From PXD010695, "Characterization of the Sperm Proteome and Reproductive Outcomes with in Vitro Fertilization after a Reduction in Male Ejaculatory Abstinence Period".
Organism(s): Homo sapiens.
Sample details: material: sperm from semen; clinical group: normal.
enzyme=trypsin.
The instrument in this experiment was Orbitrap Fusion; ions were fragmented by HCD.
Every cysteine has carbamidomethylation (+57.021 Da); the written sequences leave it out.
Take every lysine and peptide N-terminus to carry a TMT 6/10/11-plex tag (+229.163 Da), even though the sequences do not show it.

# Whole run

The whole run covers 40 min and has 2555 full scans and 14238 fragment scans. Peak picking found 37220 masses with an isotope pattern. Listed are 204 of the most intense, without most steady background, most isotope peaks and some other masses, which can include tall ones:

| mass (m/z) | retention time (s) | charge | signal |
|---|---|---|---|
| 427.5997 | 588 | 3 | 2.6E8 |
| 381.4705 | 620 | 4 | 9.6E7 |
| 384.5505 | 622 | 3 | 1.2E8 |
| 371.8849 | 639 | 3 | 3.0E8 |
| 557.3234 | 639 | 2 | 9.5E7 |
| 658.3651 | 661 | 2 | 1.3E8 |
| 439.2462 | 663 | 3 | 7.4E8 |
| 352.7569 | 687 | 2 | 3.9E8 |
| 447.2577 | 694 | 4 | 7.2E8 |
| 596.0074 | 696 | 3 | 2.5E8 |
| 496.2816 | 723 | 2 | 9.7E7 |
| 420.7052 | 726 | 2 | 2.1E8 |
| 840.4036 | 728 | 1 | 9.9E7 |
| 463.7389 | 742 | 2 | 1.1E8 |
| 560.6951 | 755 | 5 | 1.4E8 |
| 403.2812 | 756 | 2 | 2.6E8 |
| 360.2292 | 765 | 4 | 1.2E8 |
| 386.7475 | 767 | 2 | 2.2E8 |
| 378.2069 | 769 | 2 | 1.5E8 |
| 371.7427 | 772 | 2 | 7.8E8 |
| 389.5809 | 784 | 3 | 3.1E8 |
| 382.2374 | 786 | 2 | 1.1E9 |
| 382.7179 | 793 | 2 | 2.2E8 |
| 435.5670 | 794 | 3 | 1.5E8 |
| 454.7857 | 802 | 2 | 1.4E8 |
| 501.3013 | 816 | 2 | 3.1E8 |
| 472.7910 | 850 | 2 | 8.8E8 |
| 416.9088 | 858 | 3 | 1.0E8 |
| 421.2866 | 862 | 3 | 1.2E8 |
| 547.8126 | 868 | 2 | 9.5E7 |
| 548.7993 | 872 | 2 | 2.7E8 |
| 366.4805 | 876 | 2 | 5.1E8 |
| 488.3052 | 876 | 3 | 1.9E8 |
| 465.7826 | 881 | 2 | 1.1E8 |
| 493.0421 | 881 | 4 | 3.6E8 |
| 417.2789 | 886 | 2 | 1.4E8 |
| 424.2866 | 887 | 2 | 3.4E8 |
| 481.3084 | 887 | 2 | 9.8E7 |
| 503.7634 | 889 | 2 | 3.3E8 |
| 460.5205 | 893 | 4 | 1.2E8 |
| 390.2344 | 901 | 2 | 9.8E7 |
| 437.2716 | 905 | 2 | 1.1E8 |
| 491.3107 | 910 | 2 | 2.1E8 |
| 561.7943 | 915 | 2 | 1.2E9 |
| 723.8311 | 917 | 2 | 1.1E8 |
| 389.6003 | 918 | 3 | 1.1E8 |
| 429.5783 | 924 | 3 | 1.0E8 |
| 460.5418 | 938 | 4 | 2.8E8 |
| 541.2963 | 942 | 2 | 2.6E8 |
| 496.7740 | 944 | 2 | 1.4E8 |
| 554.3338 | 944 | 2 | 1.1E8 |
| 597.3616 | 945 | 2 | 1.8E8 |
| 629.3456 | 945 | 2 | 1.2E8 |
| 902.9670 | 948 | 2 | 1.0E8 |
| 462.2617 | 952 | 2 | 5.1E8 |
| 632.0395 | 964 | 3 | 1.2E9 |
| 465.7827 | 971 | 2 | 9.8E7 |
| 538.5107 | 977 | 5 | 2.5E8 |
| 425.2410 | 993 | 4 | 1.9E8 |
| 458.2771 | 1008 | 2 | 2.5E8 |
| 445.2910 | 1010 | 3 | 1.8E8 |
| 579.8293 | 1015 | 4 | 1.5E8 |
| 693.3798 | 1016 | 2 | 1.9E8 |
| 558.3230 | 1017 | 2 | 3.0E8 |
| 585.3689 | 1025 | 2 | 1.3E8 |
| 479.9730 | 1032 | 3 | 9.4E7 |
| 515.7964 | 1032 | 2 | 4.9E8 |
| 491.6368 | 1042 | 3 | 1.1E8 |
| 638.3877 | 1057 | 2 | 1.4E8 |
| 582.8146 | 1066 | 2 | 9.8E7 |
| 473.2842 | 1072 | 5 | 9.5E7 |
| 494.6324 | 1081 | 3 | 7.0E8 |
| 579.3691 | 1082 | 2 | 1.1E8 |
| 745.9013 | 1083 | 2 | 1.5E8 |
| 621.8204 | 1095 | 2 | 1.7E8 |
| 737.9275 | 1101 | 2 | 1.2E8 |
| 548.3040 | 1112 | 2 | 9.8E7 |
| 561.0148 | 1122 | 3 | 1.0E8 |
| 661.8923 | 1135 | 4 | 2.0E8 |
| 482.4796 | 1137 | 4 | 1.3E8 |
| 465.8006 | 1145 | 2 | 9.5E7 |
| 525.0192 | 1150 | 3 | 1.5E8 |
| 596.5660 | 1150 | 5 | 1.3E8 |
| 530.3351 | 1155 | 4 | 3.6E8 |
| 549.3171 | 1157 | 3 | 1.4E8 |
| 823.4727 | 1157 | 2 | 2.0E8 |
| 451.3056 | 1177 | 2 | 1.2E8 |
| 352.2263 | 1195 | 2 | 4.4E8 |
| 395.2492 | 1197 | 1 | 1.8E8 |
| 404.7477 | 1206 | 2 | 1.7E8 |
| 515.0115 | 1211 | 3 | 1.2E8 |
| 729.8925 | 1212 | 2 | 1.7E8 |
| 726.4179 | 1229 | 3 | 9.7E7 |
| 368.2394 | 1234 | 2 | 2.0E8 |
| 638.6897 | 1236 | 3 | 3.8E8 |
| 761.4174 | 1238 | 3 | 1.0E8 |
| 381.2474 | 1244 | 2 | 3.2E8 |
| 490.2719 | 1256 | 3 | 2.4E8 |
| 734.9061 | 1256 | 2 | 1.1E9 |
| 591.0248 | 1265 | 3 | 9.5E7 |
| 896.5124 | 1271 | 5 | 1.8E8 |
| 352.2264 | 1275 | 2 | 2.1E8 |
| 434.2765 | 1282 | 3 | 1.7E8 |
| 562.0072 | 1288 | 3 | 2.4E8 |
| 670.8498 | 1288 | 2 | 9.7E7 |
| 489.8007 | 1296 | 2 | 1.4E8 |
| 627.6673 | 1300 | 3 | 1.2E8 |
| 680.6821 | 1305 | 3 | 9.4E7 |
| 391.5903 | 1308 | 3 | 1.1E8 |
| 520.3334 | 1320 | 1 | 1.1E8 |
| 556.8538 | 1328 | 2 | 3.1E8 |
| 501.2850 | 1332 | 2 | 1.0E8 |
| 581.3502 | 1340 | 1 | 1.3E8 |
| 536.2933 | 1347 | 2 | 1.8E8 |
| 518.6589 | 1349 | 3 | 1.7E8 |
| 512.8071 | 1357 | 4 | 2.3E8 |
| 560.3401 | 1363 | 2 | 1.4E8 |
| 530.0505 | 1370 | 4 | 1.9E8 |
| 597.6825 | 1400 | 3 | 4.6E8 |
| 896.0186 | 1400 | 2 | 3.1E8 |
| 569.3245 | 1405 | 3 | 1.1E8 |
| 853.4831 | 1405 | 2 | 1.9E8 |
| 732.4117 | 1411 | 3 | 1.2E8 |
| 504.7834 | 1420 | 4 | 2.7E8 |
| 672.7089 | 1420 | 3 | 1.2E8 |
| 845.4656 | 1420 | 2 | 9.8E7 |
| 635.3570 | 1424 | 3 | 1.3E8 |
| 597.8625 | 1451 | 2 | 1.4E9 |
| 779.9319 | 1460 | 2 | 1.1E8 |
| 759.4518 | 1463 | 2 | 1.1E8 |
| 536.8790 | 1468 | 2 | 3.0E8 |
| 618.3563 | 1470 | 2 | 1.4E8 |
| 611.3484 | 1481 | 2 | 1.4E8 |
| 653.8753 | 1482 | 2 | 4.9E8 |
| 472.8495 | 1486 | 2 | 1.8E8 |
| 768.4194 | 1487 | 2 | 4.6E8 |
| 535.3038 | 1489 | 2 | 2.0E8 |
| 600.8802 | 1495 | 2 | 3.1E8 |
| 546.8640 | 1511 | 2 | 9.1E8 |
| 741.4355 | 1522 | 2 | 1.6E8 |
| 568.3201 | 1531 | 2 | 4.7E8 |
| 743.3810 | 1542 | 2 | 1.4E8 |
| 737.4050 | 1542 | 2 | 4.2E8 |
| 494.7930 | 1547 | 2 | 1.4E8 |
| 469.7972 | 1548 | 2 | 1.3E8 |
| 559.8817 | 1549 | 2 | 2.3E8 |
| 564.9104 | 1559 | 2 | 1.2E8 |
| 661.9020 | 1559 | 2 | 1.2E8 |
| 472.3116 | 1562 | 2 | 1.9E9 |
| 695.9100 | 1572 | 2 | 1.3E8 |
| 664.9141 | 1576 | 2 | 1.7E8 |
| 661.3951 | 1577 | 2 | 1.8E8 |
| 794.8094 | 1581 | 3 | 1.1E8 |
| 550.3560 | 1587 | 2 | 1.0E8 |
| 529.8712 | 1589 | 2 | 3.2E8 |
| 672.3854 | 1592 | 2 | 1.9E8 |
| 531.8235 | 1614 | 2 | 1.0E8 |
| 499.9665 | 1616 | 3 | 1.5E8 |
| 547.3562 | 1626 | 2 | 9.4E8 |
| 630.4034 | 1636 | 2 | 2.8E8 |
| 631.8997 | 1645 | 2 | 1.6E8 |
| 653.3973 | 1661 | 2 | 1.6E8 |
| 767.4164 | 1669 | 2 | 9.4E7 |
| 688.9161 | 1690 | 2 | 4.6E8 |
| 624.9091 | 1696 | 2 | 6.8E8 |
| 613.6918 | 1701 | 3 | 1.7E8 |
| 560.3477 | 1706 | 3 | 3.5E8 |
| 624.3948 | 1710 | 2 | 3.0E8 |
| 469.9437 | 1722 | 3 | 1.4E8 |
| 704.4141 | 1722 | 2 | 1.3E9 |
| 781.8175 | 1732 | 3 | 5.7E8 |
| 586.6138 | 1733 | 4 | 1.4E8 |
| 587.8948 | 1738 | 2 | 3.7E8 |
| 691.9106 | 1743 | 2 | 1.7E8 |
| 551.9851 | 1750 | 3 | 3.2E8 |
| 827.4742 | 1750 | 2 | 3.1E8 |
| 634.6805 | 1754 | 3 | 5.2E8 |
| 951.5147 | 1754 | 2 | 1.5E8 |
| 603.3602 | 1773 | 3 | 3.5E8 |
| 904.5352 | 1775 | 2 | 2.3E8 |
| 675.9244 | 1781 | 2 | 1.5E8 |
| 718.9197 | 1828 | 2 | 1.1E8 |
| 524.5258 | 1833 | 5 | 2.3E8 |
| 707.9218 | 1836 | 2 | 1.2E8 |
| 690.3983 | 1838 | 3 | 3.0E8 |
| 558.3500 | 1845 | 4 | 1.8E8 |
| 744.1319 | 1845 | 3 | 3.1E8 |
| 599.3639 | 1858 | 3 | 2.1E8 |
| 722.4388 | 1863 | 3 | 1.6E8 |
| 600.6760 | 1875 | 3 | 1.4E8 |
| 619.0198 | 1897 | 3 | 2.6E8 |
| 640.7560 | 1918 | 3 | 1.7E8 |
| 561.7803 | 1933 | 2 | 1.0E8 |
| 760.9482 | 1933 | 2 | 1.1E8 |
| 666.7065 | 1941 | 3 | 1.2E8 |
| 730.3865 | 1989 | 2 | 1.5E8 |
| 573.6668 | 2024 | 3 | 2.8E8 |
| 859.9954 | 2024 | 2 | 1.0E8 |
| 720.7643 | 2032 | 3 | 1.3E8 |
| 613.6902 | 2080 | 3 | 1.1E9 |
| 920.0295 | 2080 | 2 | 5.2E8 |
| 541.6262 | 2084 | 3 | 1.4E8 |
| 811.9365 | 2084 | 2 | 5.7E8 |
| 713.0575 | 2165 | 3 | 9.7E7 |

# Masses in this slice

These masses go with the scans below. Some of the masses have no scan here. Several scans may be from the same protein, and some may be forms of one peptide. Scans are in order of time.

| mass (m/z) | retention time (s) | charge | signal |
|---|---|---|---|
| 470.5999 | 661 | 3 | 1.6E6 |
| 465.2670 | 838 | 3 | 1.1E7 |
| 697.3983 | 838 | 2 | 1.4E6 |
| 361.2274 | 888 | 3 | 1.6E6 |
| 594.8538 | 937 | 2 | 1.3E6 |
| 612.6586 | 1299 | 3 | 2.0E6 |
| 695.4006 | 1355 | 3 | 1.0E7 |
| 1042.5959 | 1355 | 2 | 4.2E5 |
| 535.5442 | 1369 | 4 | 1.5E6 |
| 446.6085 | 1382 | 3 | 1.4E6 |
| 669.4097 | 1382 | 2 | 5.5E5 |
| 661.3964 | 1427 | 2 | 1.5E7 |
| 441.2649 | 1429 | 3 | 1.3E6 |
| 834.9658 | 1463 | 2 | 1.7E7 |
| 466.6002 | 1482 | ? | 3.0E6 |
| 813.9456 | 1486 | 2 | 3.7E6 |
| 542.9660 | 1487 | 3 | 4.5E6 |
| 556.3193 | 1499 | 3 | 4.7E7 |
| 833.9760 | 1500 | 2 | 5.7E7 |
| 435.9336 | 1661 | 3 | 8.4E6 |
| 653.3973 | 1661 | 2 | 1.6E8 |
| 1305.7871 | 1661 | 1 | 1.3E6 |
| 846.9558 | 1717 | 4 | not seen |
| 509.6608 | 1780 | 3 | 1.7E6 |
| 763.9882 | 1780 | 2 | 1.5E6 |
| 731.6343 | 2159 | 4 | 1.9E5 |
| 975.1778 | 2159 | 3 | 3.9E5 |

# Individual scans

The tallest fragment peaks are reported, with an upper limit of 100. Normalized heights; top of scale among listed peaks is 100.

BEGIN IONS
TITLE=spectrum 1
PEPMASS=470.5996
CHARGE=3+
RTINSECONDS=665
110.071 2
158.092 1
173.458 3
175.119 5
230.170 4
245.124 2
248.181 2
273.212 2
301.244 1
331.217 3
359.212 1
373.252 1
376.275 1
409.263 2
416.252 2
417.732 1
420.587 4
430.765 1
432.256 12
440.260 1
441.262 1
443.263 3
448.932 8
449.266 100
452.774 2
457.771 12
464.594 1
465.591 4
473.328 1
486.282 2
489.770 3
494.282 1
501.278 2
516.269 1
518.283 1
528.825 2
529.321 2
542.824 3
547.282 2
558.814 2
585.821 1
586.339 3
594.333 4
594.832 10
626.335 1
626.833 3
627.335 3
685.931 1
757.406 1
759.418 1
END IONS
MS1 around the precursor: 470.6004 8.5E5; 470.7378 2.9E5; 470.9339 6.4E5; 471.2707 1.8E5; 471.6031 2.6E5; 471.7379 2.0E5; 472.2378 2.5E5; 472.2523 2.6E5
Potential peptides:
  EM(+15.99)KN(+0.98)GLSR (0.90)
From: Hexokinase-1 (HK1, P19367)
Ion assignments: y1+ = 175.119, y4+ = 432.256, y5+ = 547.282, y6++ = 452.774, b1+ = 359.212, b4++ = 489.770, b5++ = 518.283, y1-NH3+ = 158.092, y2-NH3+ = 245.124, a1+ = 331.217, p-CH4SO+++ = 449.266, p-H2O+++ = 464.594, cleaved tag = 230.170

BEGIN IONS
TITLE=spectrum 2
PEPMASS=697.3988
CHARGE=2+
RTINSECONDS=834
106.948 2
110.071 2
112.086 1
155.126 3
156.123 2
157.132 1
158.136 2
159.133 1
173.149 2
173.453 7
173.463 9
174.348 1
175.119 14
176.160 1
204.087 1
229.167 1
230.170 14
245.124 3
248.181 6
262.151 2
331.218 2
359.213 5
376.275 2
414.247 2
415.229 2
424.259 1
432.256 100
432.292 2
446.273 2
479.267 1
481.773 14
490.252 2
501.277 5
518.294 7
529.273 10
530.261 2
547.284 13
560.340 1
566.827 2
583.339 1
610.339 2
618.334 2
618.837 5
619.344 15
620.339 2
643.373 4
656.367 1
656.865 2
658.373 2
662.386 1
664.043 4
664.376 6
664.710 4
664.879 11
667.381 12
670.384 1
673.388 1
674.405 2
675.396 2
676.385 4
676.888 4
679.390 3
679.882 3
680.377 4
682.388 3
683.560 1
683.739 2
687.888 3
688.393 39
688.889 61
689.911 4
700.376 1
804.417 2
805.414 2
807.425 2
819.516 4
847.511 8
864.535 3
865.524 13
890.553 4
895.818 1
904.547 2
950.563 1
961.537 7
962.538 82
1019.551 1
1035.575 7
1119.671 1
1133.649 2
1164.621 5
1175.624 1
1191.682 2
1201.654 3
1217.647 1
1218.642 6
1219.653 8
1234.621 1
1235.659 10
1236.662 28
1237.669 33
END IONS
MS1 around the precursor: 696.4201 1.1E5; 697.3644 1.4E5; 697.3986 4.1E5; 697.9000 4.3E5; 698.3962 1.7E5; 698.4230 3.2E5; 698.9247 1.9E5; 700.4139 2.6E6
Relative to scan 1, the neutral mass is about 15.99 Da lighter. Recurring here: that scan's b1+, y1+, y4+ and y5+. Moved by the same mass, divided by the ion's charge: scan 1's b4++ to 481.773.
Potential peptides:
  EMKN(+0.98)GLSR (0.99)
From: Hexokinase-1 (HK1, P19367)
Ion assignments: y1+ = 175.119, y2+ = 262.151, y4+ = 432.256, y5+ = 547.284, y6+ = 904.547, y7+ = 1035.575, y7++ = 518.294, b1+ = 359.213, b2+ = 490.252, b3+ = 847.511, b4+ = 962.538, b4++ = 481.773, b5+ = 1019.551, b6++ = 566.827, b7++ = 610.339, y2-NH3+ = 245.124, y4-H2O+ = 414.247, y4-NH3+ = 415.229, y5-H2O+ = 529.273, y5-NH3+ = 530.261, b5-H2O++ = 501.277, b7-H2O+ = 1201.654, a1+ = 331.218, a3+ = 819.516, p-H2O++ = 688.393, p-NH3++ = 688.889, R-NH3 immonium = 112.086, cleaved tag = 230.170

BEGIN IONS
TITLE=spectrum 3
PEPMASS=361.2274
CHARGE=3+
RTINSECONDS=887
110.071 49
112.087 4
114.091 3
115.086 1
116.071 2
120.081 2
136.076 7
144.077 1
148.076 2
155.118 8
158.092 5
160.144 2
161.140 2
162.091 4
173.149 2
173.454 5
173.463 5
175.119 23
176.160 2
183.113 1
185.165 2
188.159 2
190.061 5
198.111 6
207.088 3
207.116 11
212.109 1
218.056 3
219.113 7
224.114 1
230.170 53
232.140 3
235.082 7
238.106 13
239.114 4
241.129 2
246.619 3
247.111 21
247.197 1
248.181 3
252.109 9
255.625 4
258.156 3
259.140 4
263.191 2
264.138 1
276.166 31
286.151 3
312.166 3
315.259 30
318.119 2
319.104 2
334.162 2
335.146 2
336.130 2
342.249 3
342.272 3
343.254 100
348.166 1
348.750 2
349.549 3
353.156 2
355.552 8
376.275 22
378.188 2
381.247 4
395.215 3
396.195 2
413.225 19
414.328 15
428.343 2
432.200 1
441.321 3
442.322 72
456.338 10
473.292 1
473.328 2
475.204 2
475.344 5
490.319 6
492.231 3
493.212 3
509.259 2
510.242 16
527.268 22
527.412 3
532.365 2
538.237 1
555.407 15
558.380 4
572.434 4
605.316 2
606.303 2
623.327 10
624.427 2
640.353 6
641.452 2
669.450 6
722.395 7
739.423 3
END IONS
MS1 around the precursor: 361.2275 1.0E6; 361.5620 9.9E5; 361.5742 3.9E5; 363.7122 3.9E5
Potential peptides:
  LVLNHTR (0.99)
From: Cation channel sperm-associated auxiliary subunit TMEM249 (TMEM249, Q2WGJ8)
Ion assignments: y1+ = 175.119, y2+ = 276.166, y3+ = 413.225, y3++ = 207.116, y4+ = 527.268, y4++ = 264.138, y5+ = 640.353, y6+ = 739.423, b1+ = 343.254, b2+ = 442.322, b3+ = 555.407, b4+ = 669.450, y1-NH3+ = 158.092, y2-H2O+ = 258.156, y2-NH3+ = 259.140, y3-H2O+ = 395.215, y3-NH3+ = 396.195, y3-H2O++ = 198.111, y4-H2O+ = 509.259, y4-NH3+ = 510.242, y4-NH3++ = 255.625, y5-NH3+ = 623.327, y5-NH3++ = 312.166, y6-NH3+ = 722.395, a1+ = 315.259, a2+ = 414.328, a3+ = 527.412, a4+ = 641.452, p-NH3+++ = 355.552, internal-NH-CO = 224.114, internal-HT = 239.114, internal-NH = 252.109, internal-NHT-H2O = 335.146, internal-NHT = 353.156, H immonium = 110.071, R-NH3 immonium = 112.087, cleaved tag = 230.170

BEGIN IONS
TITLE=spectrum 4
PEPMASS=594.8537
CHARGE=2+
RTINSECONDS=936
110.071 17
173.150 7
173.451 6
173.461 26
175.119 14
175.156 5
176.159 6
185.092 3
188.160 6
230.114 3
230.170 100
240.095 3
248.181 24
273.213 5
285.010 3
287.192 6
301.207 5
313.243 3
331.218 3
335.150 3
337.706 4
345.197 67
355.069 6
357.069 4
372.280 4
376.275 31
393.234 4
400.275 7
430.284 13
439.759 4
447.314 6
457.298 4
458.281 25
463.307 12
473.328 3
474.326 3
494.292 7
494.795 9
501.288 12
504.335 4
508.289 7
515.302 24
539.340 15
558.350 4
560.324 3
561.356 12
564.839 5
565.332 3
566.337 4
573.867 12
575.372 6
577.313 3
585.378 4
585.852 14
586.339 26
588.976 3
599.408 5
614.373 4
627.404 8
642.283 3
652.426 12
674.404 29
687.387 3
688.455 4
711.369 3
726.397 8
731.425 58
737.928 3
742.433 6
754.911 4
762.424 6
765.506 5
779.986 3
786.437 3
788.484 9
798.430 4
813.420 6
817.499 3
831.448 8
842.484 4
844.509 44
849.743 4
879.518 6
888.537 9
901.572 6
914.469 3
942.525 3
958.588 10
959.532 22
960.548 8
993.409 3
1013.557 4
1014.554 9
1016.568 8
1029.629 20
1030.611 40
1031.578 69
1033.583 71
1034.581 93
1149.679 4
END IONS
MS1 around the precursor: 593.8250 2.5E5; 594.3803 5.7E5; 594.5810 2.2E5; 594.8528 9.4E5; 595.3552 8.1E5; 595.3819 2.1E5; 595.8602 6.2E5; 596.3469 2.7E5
Potential peptides:
  DLGPNSK (0.95)
From: Calpain-11 (CAPN11, Q9UMQ6)
Ion assignments: y1+ = 376.275, y2+ = 463.307, y4+ = 674.404, y4++ = 337.706, y5+ = 731.425, y6+ = 844.509, b1+ = 345.197, b2+ = 458.281, b3+ = 515.302, b5+ = 726.397, y3-NH3+ = 560.324, a2+ = 430.284, p-H2O++ = 585.852, p-NH3++ = 586.339, cleaved tag = 230.170

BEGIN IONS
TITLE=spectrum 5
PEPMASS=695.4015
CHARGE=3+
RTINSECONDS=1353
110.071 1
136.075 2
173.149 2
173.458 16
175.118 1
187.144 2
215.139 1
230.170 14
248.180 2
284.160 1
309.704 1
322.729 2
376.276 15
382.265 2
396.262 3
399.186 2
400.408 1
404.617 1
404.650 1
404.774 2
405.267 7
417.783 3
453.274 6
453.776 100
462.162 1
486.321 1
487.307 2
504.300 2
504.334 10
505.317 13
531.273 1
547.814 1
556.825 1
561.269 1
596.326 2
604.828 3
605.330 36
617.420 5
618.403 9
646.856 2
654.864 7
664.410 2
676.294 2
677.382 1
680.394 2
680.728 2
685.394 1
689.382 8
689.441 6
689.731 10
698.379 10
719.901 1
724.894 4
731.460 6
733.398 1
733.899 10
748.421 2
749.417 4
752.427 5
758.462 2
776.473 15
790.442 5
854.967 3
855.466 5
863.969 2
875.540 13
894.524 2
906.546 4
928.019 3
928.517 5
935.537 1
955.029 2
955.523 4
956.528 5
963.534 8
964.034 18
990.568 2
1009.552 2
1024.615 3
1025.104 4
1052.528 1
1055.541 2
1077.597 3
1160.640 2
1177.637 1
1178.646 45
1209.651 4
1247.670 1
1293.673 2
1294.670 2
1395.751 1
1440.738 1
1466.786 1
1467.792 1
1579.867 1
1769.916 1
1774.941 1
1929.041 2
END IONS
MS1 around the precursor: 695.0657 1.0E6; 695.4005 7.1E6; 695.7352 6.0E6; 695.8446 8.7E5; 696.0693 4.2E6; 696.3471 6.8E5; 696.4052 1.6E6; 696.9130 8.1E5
Potential peptides:
  GKFN(+0.98)TSDVSAIEK (0.99)
From: Hexokinase-1 (HK1, P19367)
Ion assignments: y1+ = 376.276, y2+ = 505.317, y3+ = 618.403, y3++ = 309.704, y4+ = 689.441, y5+ = 776.473, y6+ = 875.540, y7+ = 990.568, y8+ = 1077.597, y9+ = 1178.646, y10+ = 1293.673, y11+ = 1440.738, b2++ = 322.729, b3++ = 396.262, b4+ = 906.546, b4++ = 453.776, b5++ = 504.300, b6++ = 547.814, b7+ = 1209.651, b7++ = 605.330, b8++ = 654.864, b9+ = 1395.751, b9++ = 698.379, b10+ = 1466.786, b10++ = 733.899, b11+ = 1579.867, b11++ = 790.442, b12++ = 854.967, y2-H2O+ = 487.307, y5-H2O+ = 758.462, y9-H2O+ = 1160.640, b7-H2O++ = 596.326, b10-H2O++ = 724.894, p-NH3+++ = 689.731, cleaved tag = 230.170, b12++ isotope = 855.466, y10+ isotope = 1294.670, b10+ isotope = 1467.792

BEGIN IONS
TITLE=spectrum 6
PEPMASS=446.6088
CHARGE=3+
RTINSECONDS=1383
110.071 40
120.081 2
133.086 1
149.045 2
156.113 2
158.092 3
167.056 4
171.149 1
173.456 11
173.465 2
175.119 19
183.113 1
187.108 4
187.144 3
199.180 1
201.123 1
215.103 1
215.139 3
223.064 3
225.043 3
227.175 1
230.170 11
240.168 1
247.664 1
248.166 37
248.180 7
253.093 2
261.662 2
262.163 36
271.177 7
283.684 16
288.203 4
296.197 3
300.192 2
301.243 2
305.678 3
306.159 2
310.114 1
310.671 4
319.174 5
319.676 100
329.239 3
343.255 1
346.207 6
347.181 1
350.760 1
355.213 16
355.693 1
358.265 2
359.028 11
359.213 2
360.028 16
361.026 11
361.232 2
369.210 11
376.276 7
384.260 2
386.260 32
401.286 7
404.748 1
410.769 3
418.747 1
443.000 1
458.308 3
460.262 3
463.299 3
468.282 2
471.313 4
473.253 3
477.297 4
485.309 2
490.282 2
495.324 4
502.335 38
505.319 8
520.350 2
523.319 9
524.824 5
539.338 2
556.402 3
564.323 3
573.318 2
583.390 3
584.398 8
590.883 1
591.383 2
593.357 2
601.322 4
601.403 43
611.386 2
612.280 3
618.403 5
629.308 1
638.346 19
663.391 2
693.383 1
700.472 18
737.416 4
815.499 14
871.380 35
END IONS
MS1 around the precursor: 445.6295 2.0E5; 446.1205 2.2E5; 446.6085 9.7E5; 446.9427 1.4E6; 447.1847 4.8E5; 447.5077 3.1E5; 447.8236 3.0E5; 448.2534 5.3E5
Potential peptides:
  VGHDVVTLLR (0.99)
From: Hexokinase-1 (HK1, P19367)
Ion assignments: y1+ = 175.119, y2+ = 288.203, y3+ = 401.286, y4+ = 502.335, y5+ = 601.403, y6+ = 700.472, y7+ = 815.499, b1+ = 329.239, b2+ = 386.260, b3+ = 523.319, b3++ = 262.163, b4+ = 638.346, b4++ = 319.676, b5+ = 737.416, b5++ = 369.210, b6++ = 418.747, y1-NH3+ = 158.092, y2-NH3+ = 271.177, y3-NH3+ = 384.260, y4-NH3+ = 485.309, y5-H2O+ = 583.390, b4-H2O++ = 310.671, b7-H2O++ = 460.262, a1+ = 301.243, a2+ = 358.265, a3+ = 495.324, internal-VT-H2O = 183.113, internal-DV-CO = 187.108, internal-TL-CO = 187.144, internal-LL-CO = 199.180, internal-VT = 201.123, internal-DV = 215.103, internal-TL = 215.139, internal-LL = 227.175, internal-HD = 253.093, internal-VVT = 300.192, internal-GHD = 310.114, H immonium = 110.071, cleaved tag = 230.170

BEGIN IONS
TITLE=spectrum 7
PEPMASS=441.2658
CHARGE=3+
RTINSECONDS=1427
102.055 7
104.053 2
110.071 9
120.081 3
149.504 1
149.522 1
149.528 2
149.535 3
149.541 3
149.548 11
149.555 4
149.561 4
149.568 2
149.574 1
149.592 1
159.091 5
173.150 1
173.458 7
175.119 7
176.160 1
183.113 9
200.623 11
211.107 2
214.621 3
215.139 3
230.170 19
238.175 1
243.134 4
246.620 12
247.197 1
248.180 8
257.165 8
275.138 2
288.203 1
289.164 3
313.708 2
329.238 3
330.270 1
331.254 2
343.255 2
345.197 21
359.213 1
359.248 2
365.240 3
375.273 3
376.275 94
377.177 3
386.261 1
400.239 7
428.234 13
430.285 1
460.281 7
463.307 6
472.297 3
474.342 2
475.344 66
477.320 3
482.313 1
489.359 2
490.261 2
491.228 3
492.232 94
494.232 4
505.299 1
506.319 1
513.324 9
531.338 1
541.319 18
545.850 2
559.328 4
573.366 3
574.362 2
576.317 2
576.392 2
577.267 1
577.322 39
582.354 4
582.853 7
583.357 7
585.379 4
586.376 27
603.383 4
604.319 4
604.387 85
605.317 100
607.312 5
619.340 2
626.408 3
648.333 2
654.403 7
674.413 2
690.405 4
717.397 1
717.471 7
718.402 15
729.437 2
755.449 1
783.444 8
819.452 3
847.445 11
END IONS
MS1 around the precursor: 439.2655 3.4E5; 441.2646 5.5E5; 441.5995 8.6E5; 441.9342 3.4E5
Potential peptides:
  DM(+15.99)LLEVK (0.99)
From: Hexokinase-1 (HK1, P19367)
Ion assignments: y1+ = 376.275, y2+ = 475.344, y2++ = 238.175, y3+ = 604.387, y4+ = 717.471, b1+ = 345.197, b2+ = 492.232, b3+ = 605.317, b4+ = 718.402, b5+ = 847.445, y1-NH3+ = 359.248, y3-H2O+ = 586.376, b2-CH4SO+ = 428.234, b3-CH4SO+ = 541.319, b4-CH4SO+ = 654.403, b5-CH4SO+ = 783.444, a3+ = 577.322, a4+ = 690.405, a5+ = 819.452, internal-LE-CO = 215.139, internal-LE = 243.134, E immonium = 102.055, M immonium = 104.053, cleaved tag = 230.170

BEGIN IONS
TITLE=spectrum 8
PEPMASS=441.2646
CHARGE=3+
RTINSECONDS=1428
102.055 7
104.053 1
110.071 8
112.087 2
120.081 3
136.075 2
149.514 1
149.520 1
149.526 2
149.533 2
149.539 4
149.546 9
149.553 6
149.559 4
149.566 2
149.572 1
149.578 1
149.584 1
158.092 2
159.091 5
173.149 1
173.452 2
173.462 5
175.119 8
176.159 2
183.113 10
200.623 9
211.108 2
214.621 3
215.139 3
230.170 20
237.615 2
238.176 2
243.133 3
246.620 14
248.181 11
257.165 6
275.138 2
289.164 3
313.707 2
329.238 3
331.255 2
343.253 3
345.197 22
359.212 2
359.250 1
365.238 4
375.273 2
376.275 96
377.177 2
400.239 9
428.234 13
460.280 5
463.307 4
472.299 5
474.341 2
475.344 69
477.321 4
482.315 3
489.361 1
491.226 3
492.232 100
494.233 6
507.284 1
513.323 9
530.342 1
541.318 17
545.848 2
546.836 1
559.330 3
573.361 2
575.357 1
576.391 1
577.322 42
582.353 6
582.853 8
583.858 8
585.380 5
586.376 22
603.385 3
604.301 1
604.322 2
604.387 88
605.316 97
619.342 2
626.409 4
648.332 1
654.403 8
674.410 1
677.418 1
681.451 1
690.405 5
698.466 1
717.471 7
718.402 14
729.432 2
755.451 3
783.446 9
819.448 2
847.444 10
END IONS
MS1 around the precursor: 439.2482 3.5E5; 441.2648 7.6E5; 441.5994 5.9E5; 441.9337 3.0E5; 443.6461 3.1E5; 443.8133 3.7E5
The same precursor as scan 7 and at about the same time. Shared peaks include scan 7's b3+, b4+, b5+, y1+, y2+, y2++, y3+ and y4+.
Potential peptides:
  DM(+15.99)LLEVK (0.99)
From: Hexokinase-1 (HK1, P19367)
Ion assignments: y1+ = 376.275, y2+ = 475.344, y2++ = 238.176, y3+ = 604.387, y4+ = 717.471, b1+ = 345.197, b2+ = 492.232, b3+ = 605.316, b4+ = 718.402, b5+ = 847.444, y1-NH3+ = 359.250, y3-H2O+ = 586.376, b2-CH4SO+ = 428.234, b3-CH4SO+ = 541.318, b4-CH4SO+ = 654.403, b5-CH4SO+ = 783.446, a3+ = 577.322, a4+ = 690.405, a5+ = 819.448, internal-LE-CO = 215.139, internal-LE = 243.133, E immonium = 102.055, M immonium = 104.053, cleaved tag = 230.170

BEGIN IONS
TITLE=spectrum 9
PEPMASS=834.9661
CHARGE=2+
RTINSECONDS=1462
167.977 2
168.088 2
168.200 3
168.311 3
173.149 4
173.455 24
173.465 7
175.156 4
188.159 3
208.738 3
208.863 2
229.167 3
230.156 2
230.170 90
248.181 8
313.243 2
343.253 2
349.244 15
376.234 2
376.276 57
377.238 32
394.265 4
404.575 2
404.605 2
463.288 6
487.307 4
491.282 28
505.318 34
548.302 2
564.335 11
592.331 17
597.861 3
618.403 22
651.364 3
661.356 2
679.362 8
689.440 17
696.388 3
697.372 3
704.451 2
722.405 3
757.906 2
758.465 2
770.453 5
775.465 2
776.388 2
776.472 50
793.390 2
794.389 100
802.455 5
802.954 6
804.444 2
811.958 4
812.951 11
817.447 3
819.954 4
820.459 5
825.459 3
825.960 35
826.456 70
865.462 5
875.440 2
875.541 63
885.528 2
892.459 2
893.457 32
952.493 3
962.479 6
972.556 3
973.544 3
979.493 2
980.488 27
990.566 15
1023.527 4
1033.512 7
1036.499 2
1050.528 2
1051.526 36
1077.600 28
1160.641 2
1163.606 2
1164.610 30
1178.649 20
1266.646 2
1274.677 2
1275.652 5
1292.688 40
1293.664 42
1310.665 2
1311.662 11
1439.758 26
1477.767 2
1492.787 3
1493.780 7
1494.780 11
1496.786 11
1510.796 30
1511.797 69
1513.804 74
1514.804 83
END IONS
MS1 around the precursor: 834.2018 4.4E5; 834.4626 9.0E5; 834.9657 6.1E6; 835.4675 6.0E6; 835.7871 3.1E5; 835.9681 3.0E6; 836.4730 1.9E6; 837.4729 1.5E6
Compared with scan 5, this peptide measures about 415.27 Da lighter. Recurring here: that scan's y2+, y3+, y4+, y5+, y6+, y7+, y8+ and y9+. Shifted by that mass: scan 5's b4+ to 491.282 (b2+ here), b7+ to 794.389 (b5+ here), b9+ to 980.488 (b7+ here), b10+ to 1051.526 (b8+ here), b11+ to 1164.610 (b9+ here).
Potential peptides:
  FNTSDVSAIEK (0.99)
From: Hexokinase-1 (HK1, P19367)
Ion assignments: y1+ = 376.276, y2+ = 505.318, y3+ = 618.403, y4+ = 689.440, y5+ = 776.472, y6+ = 875.541, y7+ = 990.566, y8+ = 1077.600, y9+ = 1178.649, y10+ = 1292.688, b1+ = 377.238, b2+ = 491.282, b3+ = 592.331, b4+ = 679.362, b5+ = 794.389, b6+ = 893.457, b7+ = 980.488, b8+ = 1051.526, b9+ = 1164.610, b10+ = 1293.664, y2-H2O+ = 487.307, y5-H2O+ = 758.465, y7-H2O+ = 972.556, y7-NH3+ = 973.544, y9-H2O+ = 1160.641, y10-H2O+ = 1274.677, b4-H2O+ = 661.356, b6-H2O+ = 875.440, b7-H2O+ = 962.479, b8-H2O+ = 1033.512, b10-H2O+ = 1275.652, a1+ = 349.244, a2+ = 463.288, a3+ = 564.335, a4+ = 651.364, a6+ = 865.462, a7+ = 952.493, a8+ = 1023.527, p-H2O++ = 825.960, p-NH3++ = 826.456, cleaved tag = 230.170

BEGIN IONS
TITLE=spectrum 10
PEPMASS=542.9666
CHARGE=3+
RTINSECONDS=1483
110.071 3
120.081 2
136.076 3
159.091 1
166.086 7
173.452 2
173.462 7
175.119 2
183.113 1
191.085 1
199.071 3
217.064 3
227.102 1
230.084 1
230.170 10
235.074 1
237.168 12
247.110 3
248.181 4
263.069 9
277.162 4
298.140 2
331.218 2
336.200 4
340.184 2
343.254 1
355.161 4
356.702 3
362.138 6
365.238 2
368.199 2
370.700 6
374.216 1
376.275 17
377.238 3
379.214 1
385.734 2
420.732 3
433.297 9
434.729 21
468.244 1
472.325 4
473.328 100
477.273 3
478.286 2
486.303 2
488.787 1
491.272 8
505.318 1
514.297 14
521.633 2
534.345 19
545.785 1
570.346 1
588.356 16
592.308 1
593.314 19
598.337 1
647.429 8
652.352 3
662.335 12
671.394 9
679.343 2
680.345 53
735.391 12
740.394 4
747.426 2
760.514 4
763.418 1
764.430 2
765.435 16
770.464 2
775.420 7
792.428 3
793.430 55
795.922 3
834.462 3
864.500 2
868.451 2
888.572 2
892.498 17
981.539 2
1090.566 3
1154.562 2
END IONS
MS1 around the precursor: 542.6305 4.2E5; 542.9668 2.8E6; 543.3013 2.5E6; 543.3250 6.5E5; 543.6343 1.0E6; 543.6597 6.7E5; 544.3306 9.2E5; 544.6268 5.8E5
Potential peptides:
  TFDSIVM(+15.99)DPK (0.99)
From: Protein disulfide-isomerase A4 (PDIA4, P13667)
Ion assignments: y1+ = 376.275, y2+ = 473.328, y2++ = 237.168, y3+ = 588.356, y4+ = 735.391, y4++ = 368.199, y5+ = 834.462, b1+ = 331.218, b2+ = 478.286, b3+ = 593.314, b4+ = 680.345, b5+ = 793.430, b6+ = 892.498, b8+ = 1154.562, y3-H2O+ = 570.346, y4-CH4SO+ = 671.394, y4-CH4SO++ = 336.200, y5-CH4SO+ = 770.464, b4-H2O+ = 662.335, b5-H2O+ = 775.420, b8-CH4SO+ = 1090.566, a4+ = 652.352, a5+ = 765.435, a6+ = 864.500, p-CH4SO+++ = 521.633, internal-M(+15.99)D-CO = 235.074, internal-VM(+15.99) = 247.110, internal-M(+15.99)D = 263.069, internal-VM(+15.99)D = 362.138, F immonium = 120.081, cleaved tag = 230.170

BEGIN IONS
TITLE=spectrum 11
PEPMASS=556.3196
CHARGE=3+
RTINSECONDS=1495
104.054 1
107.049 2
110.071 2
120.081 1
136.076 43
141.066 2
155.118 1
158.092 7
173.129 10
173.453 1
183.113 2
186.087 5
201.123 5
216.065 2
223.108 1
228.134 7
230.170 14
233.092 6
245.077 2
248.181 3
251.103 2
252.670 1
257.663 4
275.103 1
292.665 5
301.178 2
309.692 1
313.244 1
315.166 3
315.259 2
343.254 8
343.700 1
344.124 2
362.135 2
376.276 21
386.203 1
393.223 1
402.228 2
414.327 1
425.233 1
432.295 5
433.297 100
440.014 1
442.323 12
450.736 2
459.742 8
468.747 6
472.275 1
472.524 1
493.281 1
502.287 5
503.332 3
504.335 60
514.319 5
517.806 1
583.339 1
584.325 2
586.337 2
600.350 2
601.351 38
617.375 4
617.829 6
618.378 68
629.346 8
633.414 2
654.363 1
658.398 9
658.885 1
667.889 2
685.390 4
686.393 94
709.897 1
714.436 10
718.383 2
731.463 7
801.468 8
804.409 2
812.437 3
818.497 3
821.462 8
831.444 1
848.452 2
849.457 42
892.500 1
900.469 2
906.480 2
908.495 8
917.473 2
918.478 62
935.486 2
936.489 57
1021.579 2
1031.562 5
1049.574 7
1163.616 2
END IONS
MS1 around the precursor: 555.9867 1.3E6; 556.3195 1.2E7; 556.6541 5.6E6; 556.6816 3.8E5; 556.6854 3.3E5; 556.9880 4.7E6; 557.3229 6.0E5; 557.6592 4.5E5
Potential peptides:
  LVDEYSLNAGK (0.99)
From: Hexokinase-1 (HK1, P19367)
Ion assignments: y1+ = 376.276, y2+ = 433.297, y3+ = 504.335, y3++ = 252.670, y4+ = 618.378, y4++ = 309.692, y5+ = 731.463, y6+ = 818.497, b1+ = 343.254, b2+ = 442.323, b4+ = 686.393, b5+ = 849.457, b6+ = 936.489, b7+ = 1049.574, b8+ = 1163.616, y4-NH3+ = 601.351, y4-NH3++ = 301.178, y5-NH3+ = 714.436, y6-NH3+ = 801.468, b5-H2O+ = 831.444, b6-H2O+ = 918.478, b7-H2O+ = 1031.562, a1+ = 315.259, a2+ = 414.327, a4+ = 658.398, a5+ = 821.462, a6+ = 908.495, a7+ = 1021.579, internal-NA-CO = 158.092, internal-SL-CO = 173.129, internal-SL-H2O = 183.113, internal-NA = 186.087, internal-SL = 201.123, internal-YS-CO = 223.108, internal-LN = 228.134, internal-YS-H2O = 233.092, internal-DE = 245.077, internal-YS = 251.103, internal-SLN = 315.166, internal-SLNA = 386.203, Y immonium = 136.076, cleaved tag = 230.170

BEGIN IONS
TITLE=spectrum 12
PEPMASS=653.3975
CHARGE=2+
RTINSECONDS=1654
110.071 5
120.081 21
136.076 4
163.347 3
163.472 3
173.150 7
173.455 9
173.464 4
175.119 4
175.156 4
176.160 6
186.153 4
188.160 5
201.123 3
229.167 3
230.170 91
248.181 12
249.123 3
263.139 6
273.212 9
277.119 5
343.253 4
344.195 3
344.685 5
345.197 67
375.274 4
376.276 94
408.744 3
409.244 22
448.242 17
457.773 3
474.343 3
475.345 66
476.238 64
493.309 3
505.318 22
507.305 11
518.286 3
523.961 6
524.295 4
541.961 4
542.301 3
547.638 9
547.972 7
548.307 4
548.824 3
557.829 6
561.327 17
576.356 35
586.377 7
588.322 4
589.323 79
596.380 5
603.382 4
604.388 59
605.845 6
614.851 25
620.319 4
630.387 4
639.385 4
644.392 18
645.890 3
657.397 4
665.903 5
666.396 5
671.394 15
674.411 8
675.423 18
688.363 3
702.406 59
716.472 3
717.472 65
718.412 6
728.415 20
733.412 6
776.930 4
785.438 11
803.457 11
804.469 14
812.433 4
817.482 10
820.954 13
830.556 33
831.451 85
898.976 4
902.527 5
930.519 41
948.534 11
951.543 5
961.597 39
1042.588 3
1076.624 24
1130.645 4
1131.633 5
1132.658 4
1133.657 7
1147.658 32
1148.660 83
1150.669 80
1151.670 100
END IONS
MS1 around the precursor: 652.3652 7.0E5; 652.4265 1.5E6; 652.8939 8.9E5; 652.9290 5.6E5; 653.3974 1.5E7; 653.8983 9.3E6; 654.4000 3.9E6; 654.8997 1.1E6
Against scan 8, this peptide measures about 15.99 Da lighter. Shared peaks include that scan's b1+, y1+, y2+, y3+ and y4+. Shifted by that mass: that scan's b2+ to 476.238, b3+ to 589.323, b4+ to 702.406, b5+ to 831.451.
Potential peptides:
  DMLLEVK (0.99)
From: Hexokinase-1 (HK1, P19367)
Ion assignments: y1+ = 376.276, y2+ = 475.345, y3+ = 604.388, y4+ = 717.472, y5+ = 830.556, y6+ = 961.597, b1+ = 345.197, b2+ = 476.238, b3+ = 589.323, b4+ = 702.406, b5+ = 831.451, b6+ = 930.519, y3-H2O+ = 586.377, a2+ = 448.242, a3+ = 561.327, a4+ = 674.411, a5+ = 803.457, a6+ = 902.527, p-H2O++ = 644.392, cleaved tag = 230.170

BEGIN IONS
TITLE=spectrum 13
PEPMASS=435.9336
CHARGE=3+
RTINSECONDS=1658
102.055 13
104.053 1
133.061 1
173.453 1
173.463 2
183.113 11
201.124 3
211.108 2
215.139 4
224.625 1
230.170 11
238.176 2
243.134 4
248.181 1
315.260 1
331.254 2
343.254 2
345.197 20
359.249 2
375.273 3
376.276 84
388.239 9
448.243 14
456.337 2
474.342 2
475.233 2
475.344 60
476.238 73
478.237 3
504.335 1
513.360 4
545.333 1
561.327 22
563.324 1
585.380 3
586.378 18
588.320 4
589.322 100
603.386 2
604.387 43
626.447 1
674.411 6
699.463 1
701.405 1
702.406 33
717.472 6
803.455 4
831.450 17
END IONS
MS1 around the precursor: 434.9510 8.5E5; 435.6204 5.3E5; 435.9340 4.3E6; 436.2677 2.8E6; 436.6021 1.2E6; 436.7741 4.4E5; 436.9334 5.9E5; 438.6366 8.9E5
Same neutral mass as scan 12, at another charge and at about the same time. Recurring here: that scan's b2+, b3+, b4+, b5+, y1+, y2+, y3+ and y4+.
Potential peptides:
  DMLLEVK (0.99)
From: Hexokinase-1 (HK1, P19367)
Ion assignments: y1+ = 376.276, y2+ = 475.344, y2++ = 238.176, y3+ = 604.387, y4+ = 717.472, b1+ = 345.197, b2+ = 476.238, b3+ = 589.322, b4+ = 702.406, b5+ = 831.450, y1-NH3+ = 359.249, y3-H2O+ = 586.378, y4-H2O+ = 699.463, a2+ = 448.243, a3+ = 561.327, a4+ = 674.411, a5+ = 803.455, internal-LE-CO = 215.139, internal-LE = 243.134, E immonium = 102.055, M immonium = 104.053, cleaved tag = 230.170

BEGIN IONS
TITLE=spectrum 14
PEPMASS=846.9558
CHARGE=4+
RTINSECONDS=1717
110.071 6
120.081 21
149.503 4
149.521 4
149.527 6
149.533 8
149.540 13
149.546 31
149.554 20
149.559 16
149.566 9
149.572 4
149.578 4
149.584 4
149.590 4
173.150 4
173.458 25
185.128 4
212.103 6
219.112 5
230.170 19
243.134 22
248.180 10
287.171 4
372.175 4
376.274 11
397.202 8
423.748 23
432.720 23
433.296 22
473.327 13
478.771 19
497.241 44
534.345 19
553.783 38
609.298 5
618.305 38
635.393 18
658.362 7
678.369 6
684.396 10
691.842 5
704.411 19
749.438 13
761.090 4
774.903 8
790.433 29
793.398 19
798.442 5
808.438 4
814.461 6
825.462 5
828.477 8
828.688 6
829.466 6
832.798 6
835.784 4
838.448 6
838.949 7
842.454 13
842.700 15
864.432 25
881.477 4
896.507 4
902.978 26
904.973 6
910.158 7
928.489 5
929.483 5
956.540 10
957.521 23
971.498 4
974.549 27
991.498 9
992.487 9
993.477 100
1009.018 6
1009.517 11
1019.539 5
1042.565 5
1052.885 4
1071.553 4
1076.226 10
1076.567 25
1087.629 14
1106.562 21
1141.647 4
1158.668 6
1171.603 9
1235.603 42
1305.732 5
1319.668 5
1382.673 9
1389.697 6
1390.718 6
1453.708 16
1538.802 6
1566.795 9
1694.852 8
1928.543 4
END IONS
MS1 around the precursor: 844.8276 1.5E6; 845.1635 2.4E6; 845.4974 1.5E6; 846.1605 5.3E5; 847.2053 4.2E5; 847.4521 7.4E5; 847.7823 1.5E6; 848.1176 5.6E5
Potential peptides:
  ALEDFADNIKNDPDKEYNMPK with an M+1 precursor (0.99)
From: Exocyst complex component 7 (EXOC7, Q9UPT5)
Ion assignments: y1+ = 376.274, y2+ = 473.327, y5+ = 881.477, y7++ = 684.396, y9++ = 790.433, y10+ = 1694.852, y11++ = 904.973, y14+++ = 798.442, b4+ = 658.362, b7+ = 991.498, b12++ = 902.978, b14++ = 1009.018, b18++ = 1390.718, y5-NH3+ = 864.432, y5-NH3++ = 432.720, y6-NH3+ = 993.477, y6-NH3++ = 497.241, y10-H2O++ = 838.949, p-NH3++++ = 842.454, F immonium = 120.081, cleaved tag = 230.170, p-NH3++++ isotope = 842.700, b14++ isotope = 1009.517

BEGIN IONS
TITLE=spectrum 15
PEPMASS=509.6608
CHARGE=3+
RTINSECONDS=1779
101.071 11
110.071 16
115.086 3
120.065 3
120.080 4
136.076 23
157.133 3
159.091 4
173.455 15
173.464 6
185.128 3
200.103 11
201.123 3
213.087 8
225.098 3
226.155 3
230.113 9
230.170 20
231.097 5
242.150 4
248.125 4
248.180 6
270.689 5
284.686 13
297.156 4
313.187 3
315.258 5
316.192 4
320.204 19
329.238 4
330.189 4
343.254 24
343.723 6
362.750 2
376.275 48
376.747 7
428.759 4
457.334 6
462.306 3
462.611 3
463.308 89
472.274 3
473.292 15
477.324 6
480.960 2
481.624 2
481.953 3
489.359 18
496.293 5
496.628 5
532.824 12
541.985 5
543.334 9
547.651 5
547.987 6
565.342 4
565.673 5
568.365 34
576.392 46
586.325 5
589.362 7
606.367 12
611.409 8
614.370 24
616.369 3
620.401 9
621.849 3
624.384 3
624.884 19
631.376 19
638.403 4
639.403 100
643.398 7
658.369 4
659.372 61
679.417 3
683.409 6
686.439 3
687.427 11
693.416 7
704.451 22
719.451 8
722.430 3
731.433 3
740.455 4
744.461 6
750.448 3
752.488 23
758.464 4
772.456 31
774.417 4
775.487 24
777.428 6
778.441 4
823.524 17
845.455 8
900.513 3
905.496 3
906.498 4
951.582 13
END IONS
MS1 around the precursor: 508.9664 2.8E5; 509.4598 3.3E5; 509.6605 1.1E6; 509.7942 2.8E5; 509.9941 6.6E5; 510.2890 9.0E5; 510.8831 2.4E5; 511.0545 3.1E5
Potential peptides:
  IPQAIAQLSK (0.99)
From: NADH dehydrogenase [ubiquinone] 1 alpha subcomplex subunit 9, mitochondrial (NDUFA9, Q16795)
Ion assignments: y1+ = 376.275, y2+ = 463.308, y3+ = 576.392, y4+ = 704.451, y5+ = 775.487, b1+ = 343.254, b3+ = 568.365, b4+ = 639.403, b5+ = 752.488, b6+ = 823.524, b7+ = 951.582, y4-H2O+ = 686.439, y4-NH3+ = 687.427, y4-H2O++ = 343.723, y5-NH3+ = 758.464, a1+ = 315.258, a4+ = 611.409, internal-AI-CO = 157.133, internal-AI = 185.128, internal-QA = 200.103, internal-LS = 201.123, internal-QL = 242.150, internal-PQA = 297.156, internal-QAI = 313.187, Q immonium = 101.071, cleaved tag = 230.170

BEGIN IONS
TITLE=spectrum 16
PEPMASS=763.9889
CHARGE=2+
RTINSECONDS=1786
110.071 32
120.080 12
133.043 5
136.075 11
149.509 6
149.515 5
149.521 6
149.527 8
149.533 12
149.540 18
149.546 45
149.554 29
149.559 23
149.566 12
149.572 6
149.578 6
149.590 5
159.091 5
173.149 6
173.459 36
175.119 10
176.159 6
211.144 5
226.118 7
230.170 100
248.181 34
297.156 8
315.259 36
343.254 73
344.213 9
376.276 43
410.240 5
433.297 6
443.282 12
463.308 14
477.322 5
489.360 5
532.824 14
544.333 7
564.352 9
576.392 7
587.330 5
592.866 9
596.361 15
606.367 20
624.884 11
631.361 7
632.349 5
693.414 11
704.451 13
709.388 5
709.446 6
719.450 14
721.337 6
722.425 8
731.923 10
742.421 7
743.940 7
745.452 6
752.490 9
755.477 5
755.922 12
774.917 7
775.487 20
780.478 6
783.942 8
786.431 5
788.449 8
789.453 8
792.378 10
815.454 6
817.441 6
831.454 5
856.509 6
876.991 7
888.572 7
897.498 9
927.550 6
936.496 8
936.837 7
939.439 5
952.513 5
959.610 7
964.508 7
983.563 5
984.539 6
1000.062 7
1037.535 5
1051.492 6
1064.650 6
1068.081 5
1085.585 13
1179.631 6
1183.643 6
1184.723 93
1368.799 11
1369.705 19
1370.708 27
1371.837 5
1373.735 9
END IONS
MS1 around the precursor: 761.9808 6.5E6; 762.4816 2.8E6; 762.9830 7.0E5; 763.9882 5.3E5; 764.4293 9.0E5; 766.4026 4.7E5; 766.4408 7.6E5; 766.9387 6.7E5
The same neutral mass as scan 15, in a different charge state and at about the same time. The peaks in common include scan 15's b1+, b5+, y1+, y2+, y3+, y4+ and y5+.
Potential peptides:
  IPQAIAQLSK (0.99)
From: NADH dehydrogenase [ubiquinone] 1 alpha subcomplex subunit 9, mitochondrial (NDUFA9, Q16795)
Ion assignments: y1+ = 376.276, y2+ = 463.308, y3+ = 576.392, y4+ = 704.451, y5+ = 775.487, y6+ = 888.572, y7+ = 959.610, y8++ = 544.333, y9+ = 1184.723, y9++ = 592.866, b1+ = 343.254, b5+ = 752.490, a1+ = 315.259, p-NH3++ = 755.477, internal-PQA = 297.156, internal-PQAI = 410.240, cleaved tag = 230.170

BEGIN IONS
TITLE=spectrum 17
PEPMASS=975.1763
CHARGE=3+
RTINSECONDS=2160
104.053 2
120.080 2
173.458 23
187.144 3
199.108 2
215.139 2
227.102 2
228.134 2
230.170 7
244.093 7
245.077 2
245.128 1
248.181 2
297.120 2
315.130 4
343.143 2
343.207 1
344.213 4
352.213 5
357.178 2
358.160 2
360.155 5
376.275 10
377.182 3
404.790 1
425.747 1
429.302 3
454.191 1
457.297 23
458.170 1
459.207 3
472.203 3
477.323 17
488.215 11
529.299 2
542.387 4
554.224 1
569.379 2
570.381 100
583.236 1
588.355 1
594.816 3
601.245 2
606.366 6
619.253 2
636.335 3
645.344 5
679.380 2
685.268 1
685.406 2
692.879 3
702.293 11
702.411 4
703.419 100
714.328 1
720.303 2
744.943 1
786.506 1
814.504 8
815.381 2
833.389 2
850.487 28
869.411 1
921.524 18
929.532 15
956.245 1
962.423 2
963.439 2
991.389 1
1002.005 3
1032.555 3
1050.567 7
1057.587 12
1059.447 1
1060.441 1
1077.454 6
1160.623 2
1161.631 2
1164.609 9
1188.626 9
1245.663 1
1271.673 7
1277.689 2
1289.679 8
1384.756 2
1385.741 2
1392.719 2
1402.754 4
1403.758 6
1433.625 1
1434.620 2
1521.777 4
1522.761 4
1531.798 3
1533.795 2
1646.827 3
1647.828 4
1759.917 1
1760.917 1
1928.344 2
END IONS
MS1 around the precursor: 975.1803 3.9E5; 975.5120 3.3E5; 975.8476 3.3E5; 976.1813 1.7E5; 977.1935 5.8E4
Potential peptides:
  NLIPFDQMTIEDLNEAFPETK (0.99)
From: ATP synthase peripheral stalk subunit d, mitochondrial (ATP5PD, O75947)
Ion assignments: y1+ = 376.275, y2+ = 477.323, y3+ = 606.366, y4+ = 703.419, y4++ = 352.213, y5+ = 850.487, y5++ = 425.747, y6+ = 921.524, y7+ = 1050.567, y8+ = 1164.609, y9+ = 1277.689, y10+ = 1392.719, b1+ = 344.213, b2+ = 457.297, b3+ = 570.381, b5+ = 814.504, b6+ = 929.532, b7+ = 1057.587, b8+ = 1188.626, b9+ = 1289.679, b10+ = 1402.754, b11+ = 1531.798, b12+ = 1646.827, b13+ = 1759.917, y3-H2O+ = 588.355, y4-H2O+ = 685.406, y4-H2O++ = 343.207, y7-H2O+ = 1032.555, b9-H2O+ = 1271.673, b10-H2O+ = 1384.756, b10-NH3+ = 1385.741, a2+ = 429.302, a3+ = 542.387, a5+ = 786.506, internal-TI-CO = 187.144, internal-PE-CO = 199.108, internal-TI = 215.139, internal-PE = 227.102, internal-LN = 228.134, internal-DQ = 244.093, internal-ED = 245.077, internal-PF = 245.128, internal-NEA-H2O = 297.120, internal-NEA = 315.130, internal-LNE = 357.178, internal-IED = 358.160, internal-PFD = 360.155, internal-TIED = 459.207, internal-EDLN = 472.203, internal-PFDQ = 488.215, internal-PFDQM = 619.253, internal-PFDQMT = 720.303, M immonium = 104.053, F immonium = 120.080, cleaved tag = 230.170, b10+ isotope = 1403.758, b12+ isotope = 1647.828, b13+ isotope = 1760.917

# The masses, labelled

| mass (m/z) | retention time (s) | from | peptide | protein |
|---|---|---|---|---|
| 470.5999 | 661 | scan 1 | EM(+15.99)KN(+0.98)GLSR | HK1 |
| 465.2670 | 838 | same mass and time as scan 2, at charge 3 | EMKN(+0.98)GLSR | HK1 |
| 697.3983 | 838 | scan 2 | EMKN(+0.98)GLSR | HK1 |
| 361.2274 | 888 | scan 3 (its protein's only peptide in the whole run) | LVLNHTR | TMEM249 (rests on one peptide) |
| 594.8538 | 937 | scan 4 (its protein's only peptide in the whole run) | DLGPNSK | CAPN11 (rests on one peptide) |
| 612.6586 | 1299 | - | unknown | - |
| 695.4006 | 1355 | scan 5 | GKFN(+0.98)TSDVSAIEK | HK1 |
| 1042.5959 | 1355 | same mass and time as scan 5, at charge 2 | GKFN(+0.98)TSDVSAIEK | HK1 |
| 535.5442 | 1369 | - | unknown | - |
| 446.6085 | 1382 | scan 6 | VGHDVVTLLR | HK1 |
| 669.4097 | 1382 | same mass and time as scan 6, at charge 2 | VGHDVVTLLR | HK1 |
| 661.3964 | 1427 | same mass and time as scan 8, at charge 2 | DM(+15.99)LLEVK | HK1 |
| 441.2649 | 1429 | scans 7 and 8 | DM(+15.99)LLEVK | HK1 |
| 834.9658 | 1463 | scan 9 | FNTSDVSAIEK | HK1 |
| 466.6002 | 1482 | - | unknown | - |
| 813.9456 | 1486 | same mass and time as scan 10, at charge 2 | TFDSIVM(+15.99)DPK | PDIA4 |
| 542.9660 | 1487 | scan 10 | TFDSIVM(+15.99)DPK | PDIA4 |
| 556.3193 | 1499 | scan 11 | LVDEYSLNAGK | HK1 |
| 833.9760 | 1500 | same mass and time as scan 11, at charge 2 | LVDEYSLNAGK | HK1 |
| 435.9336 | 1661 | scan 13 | DMLLEVK | HK1 |
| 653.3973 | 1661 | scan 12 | DMLLEVK | HK1 |
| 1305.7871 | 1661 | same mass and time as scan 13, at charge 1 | DMLLEVK | HK1 |
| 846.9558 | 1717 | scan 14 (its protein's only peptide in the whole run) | ALEDFADNIKNDPDKEYNMPK with an M+1 precursor | EXOC7 (rests on one peptide) |
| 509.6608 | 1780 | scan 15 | IPQAIAQLSK | NDUFA9 |
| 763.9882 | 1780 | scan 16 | IPQAIAQLSK | NDUFA9 |
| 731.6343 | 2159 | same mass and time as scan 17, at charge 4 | NLIPFDQMTIEDLNEAFPETK | ATP5PD |
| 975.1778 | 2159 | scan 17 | NLIPFDQMTIEDLNEAFPETK | ATP5PD |

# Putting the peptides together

- Scans 1, 2, 5, 6, 7, 8, 9, 11, 12 and 13: 6 peptides of Hexokinase-1 (HK1, P19367). These scans cover residues 46-53, 332-344, 482-488, 629-638 and 728-738 of its 917 residues.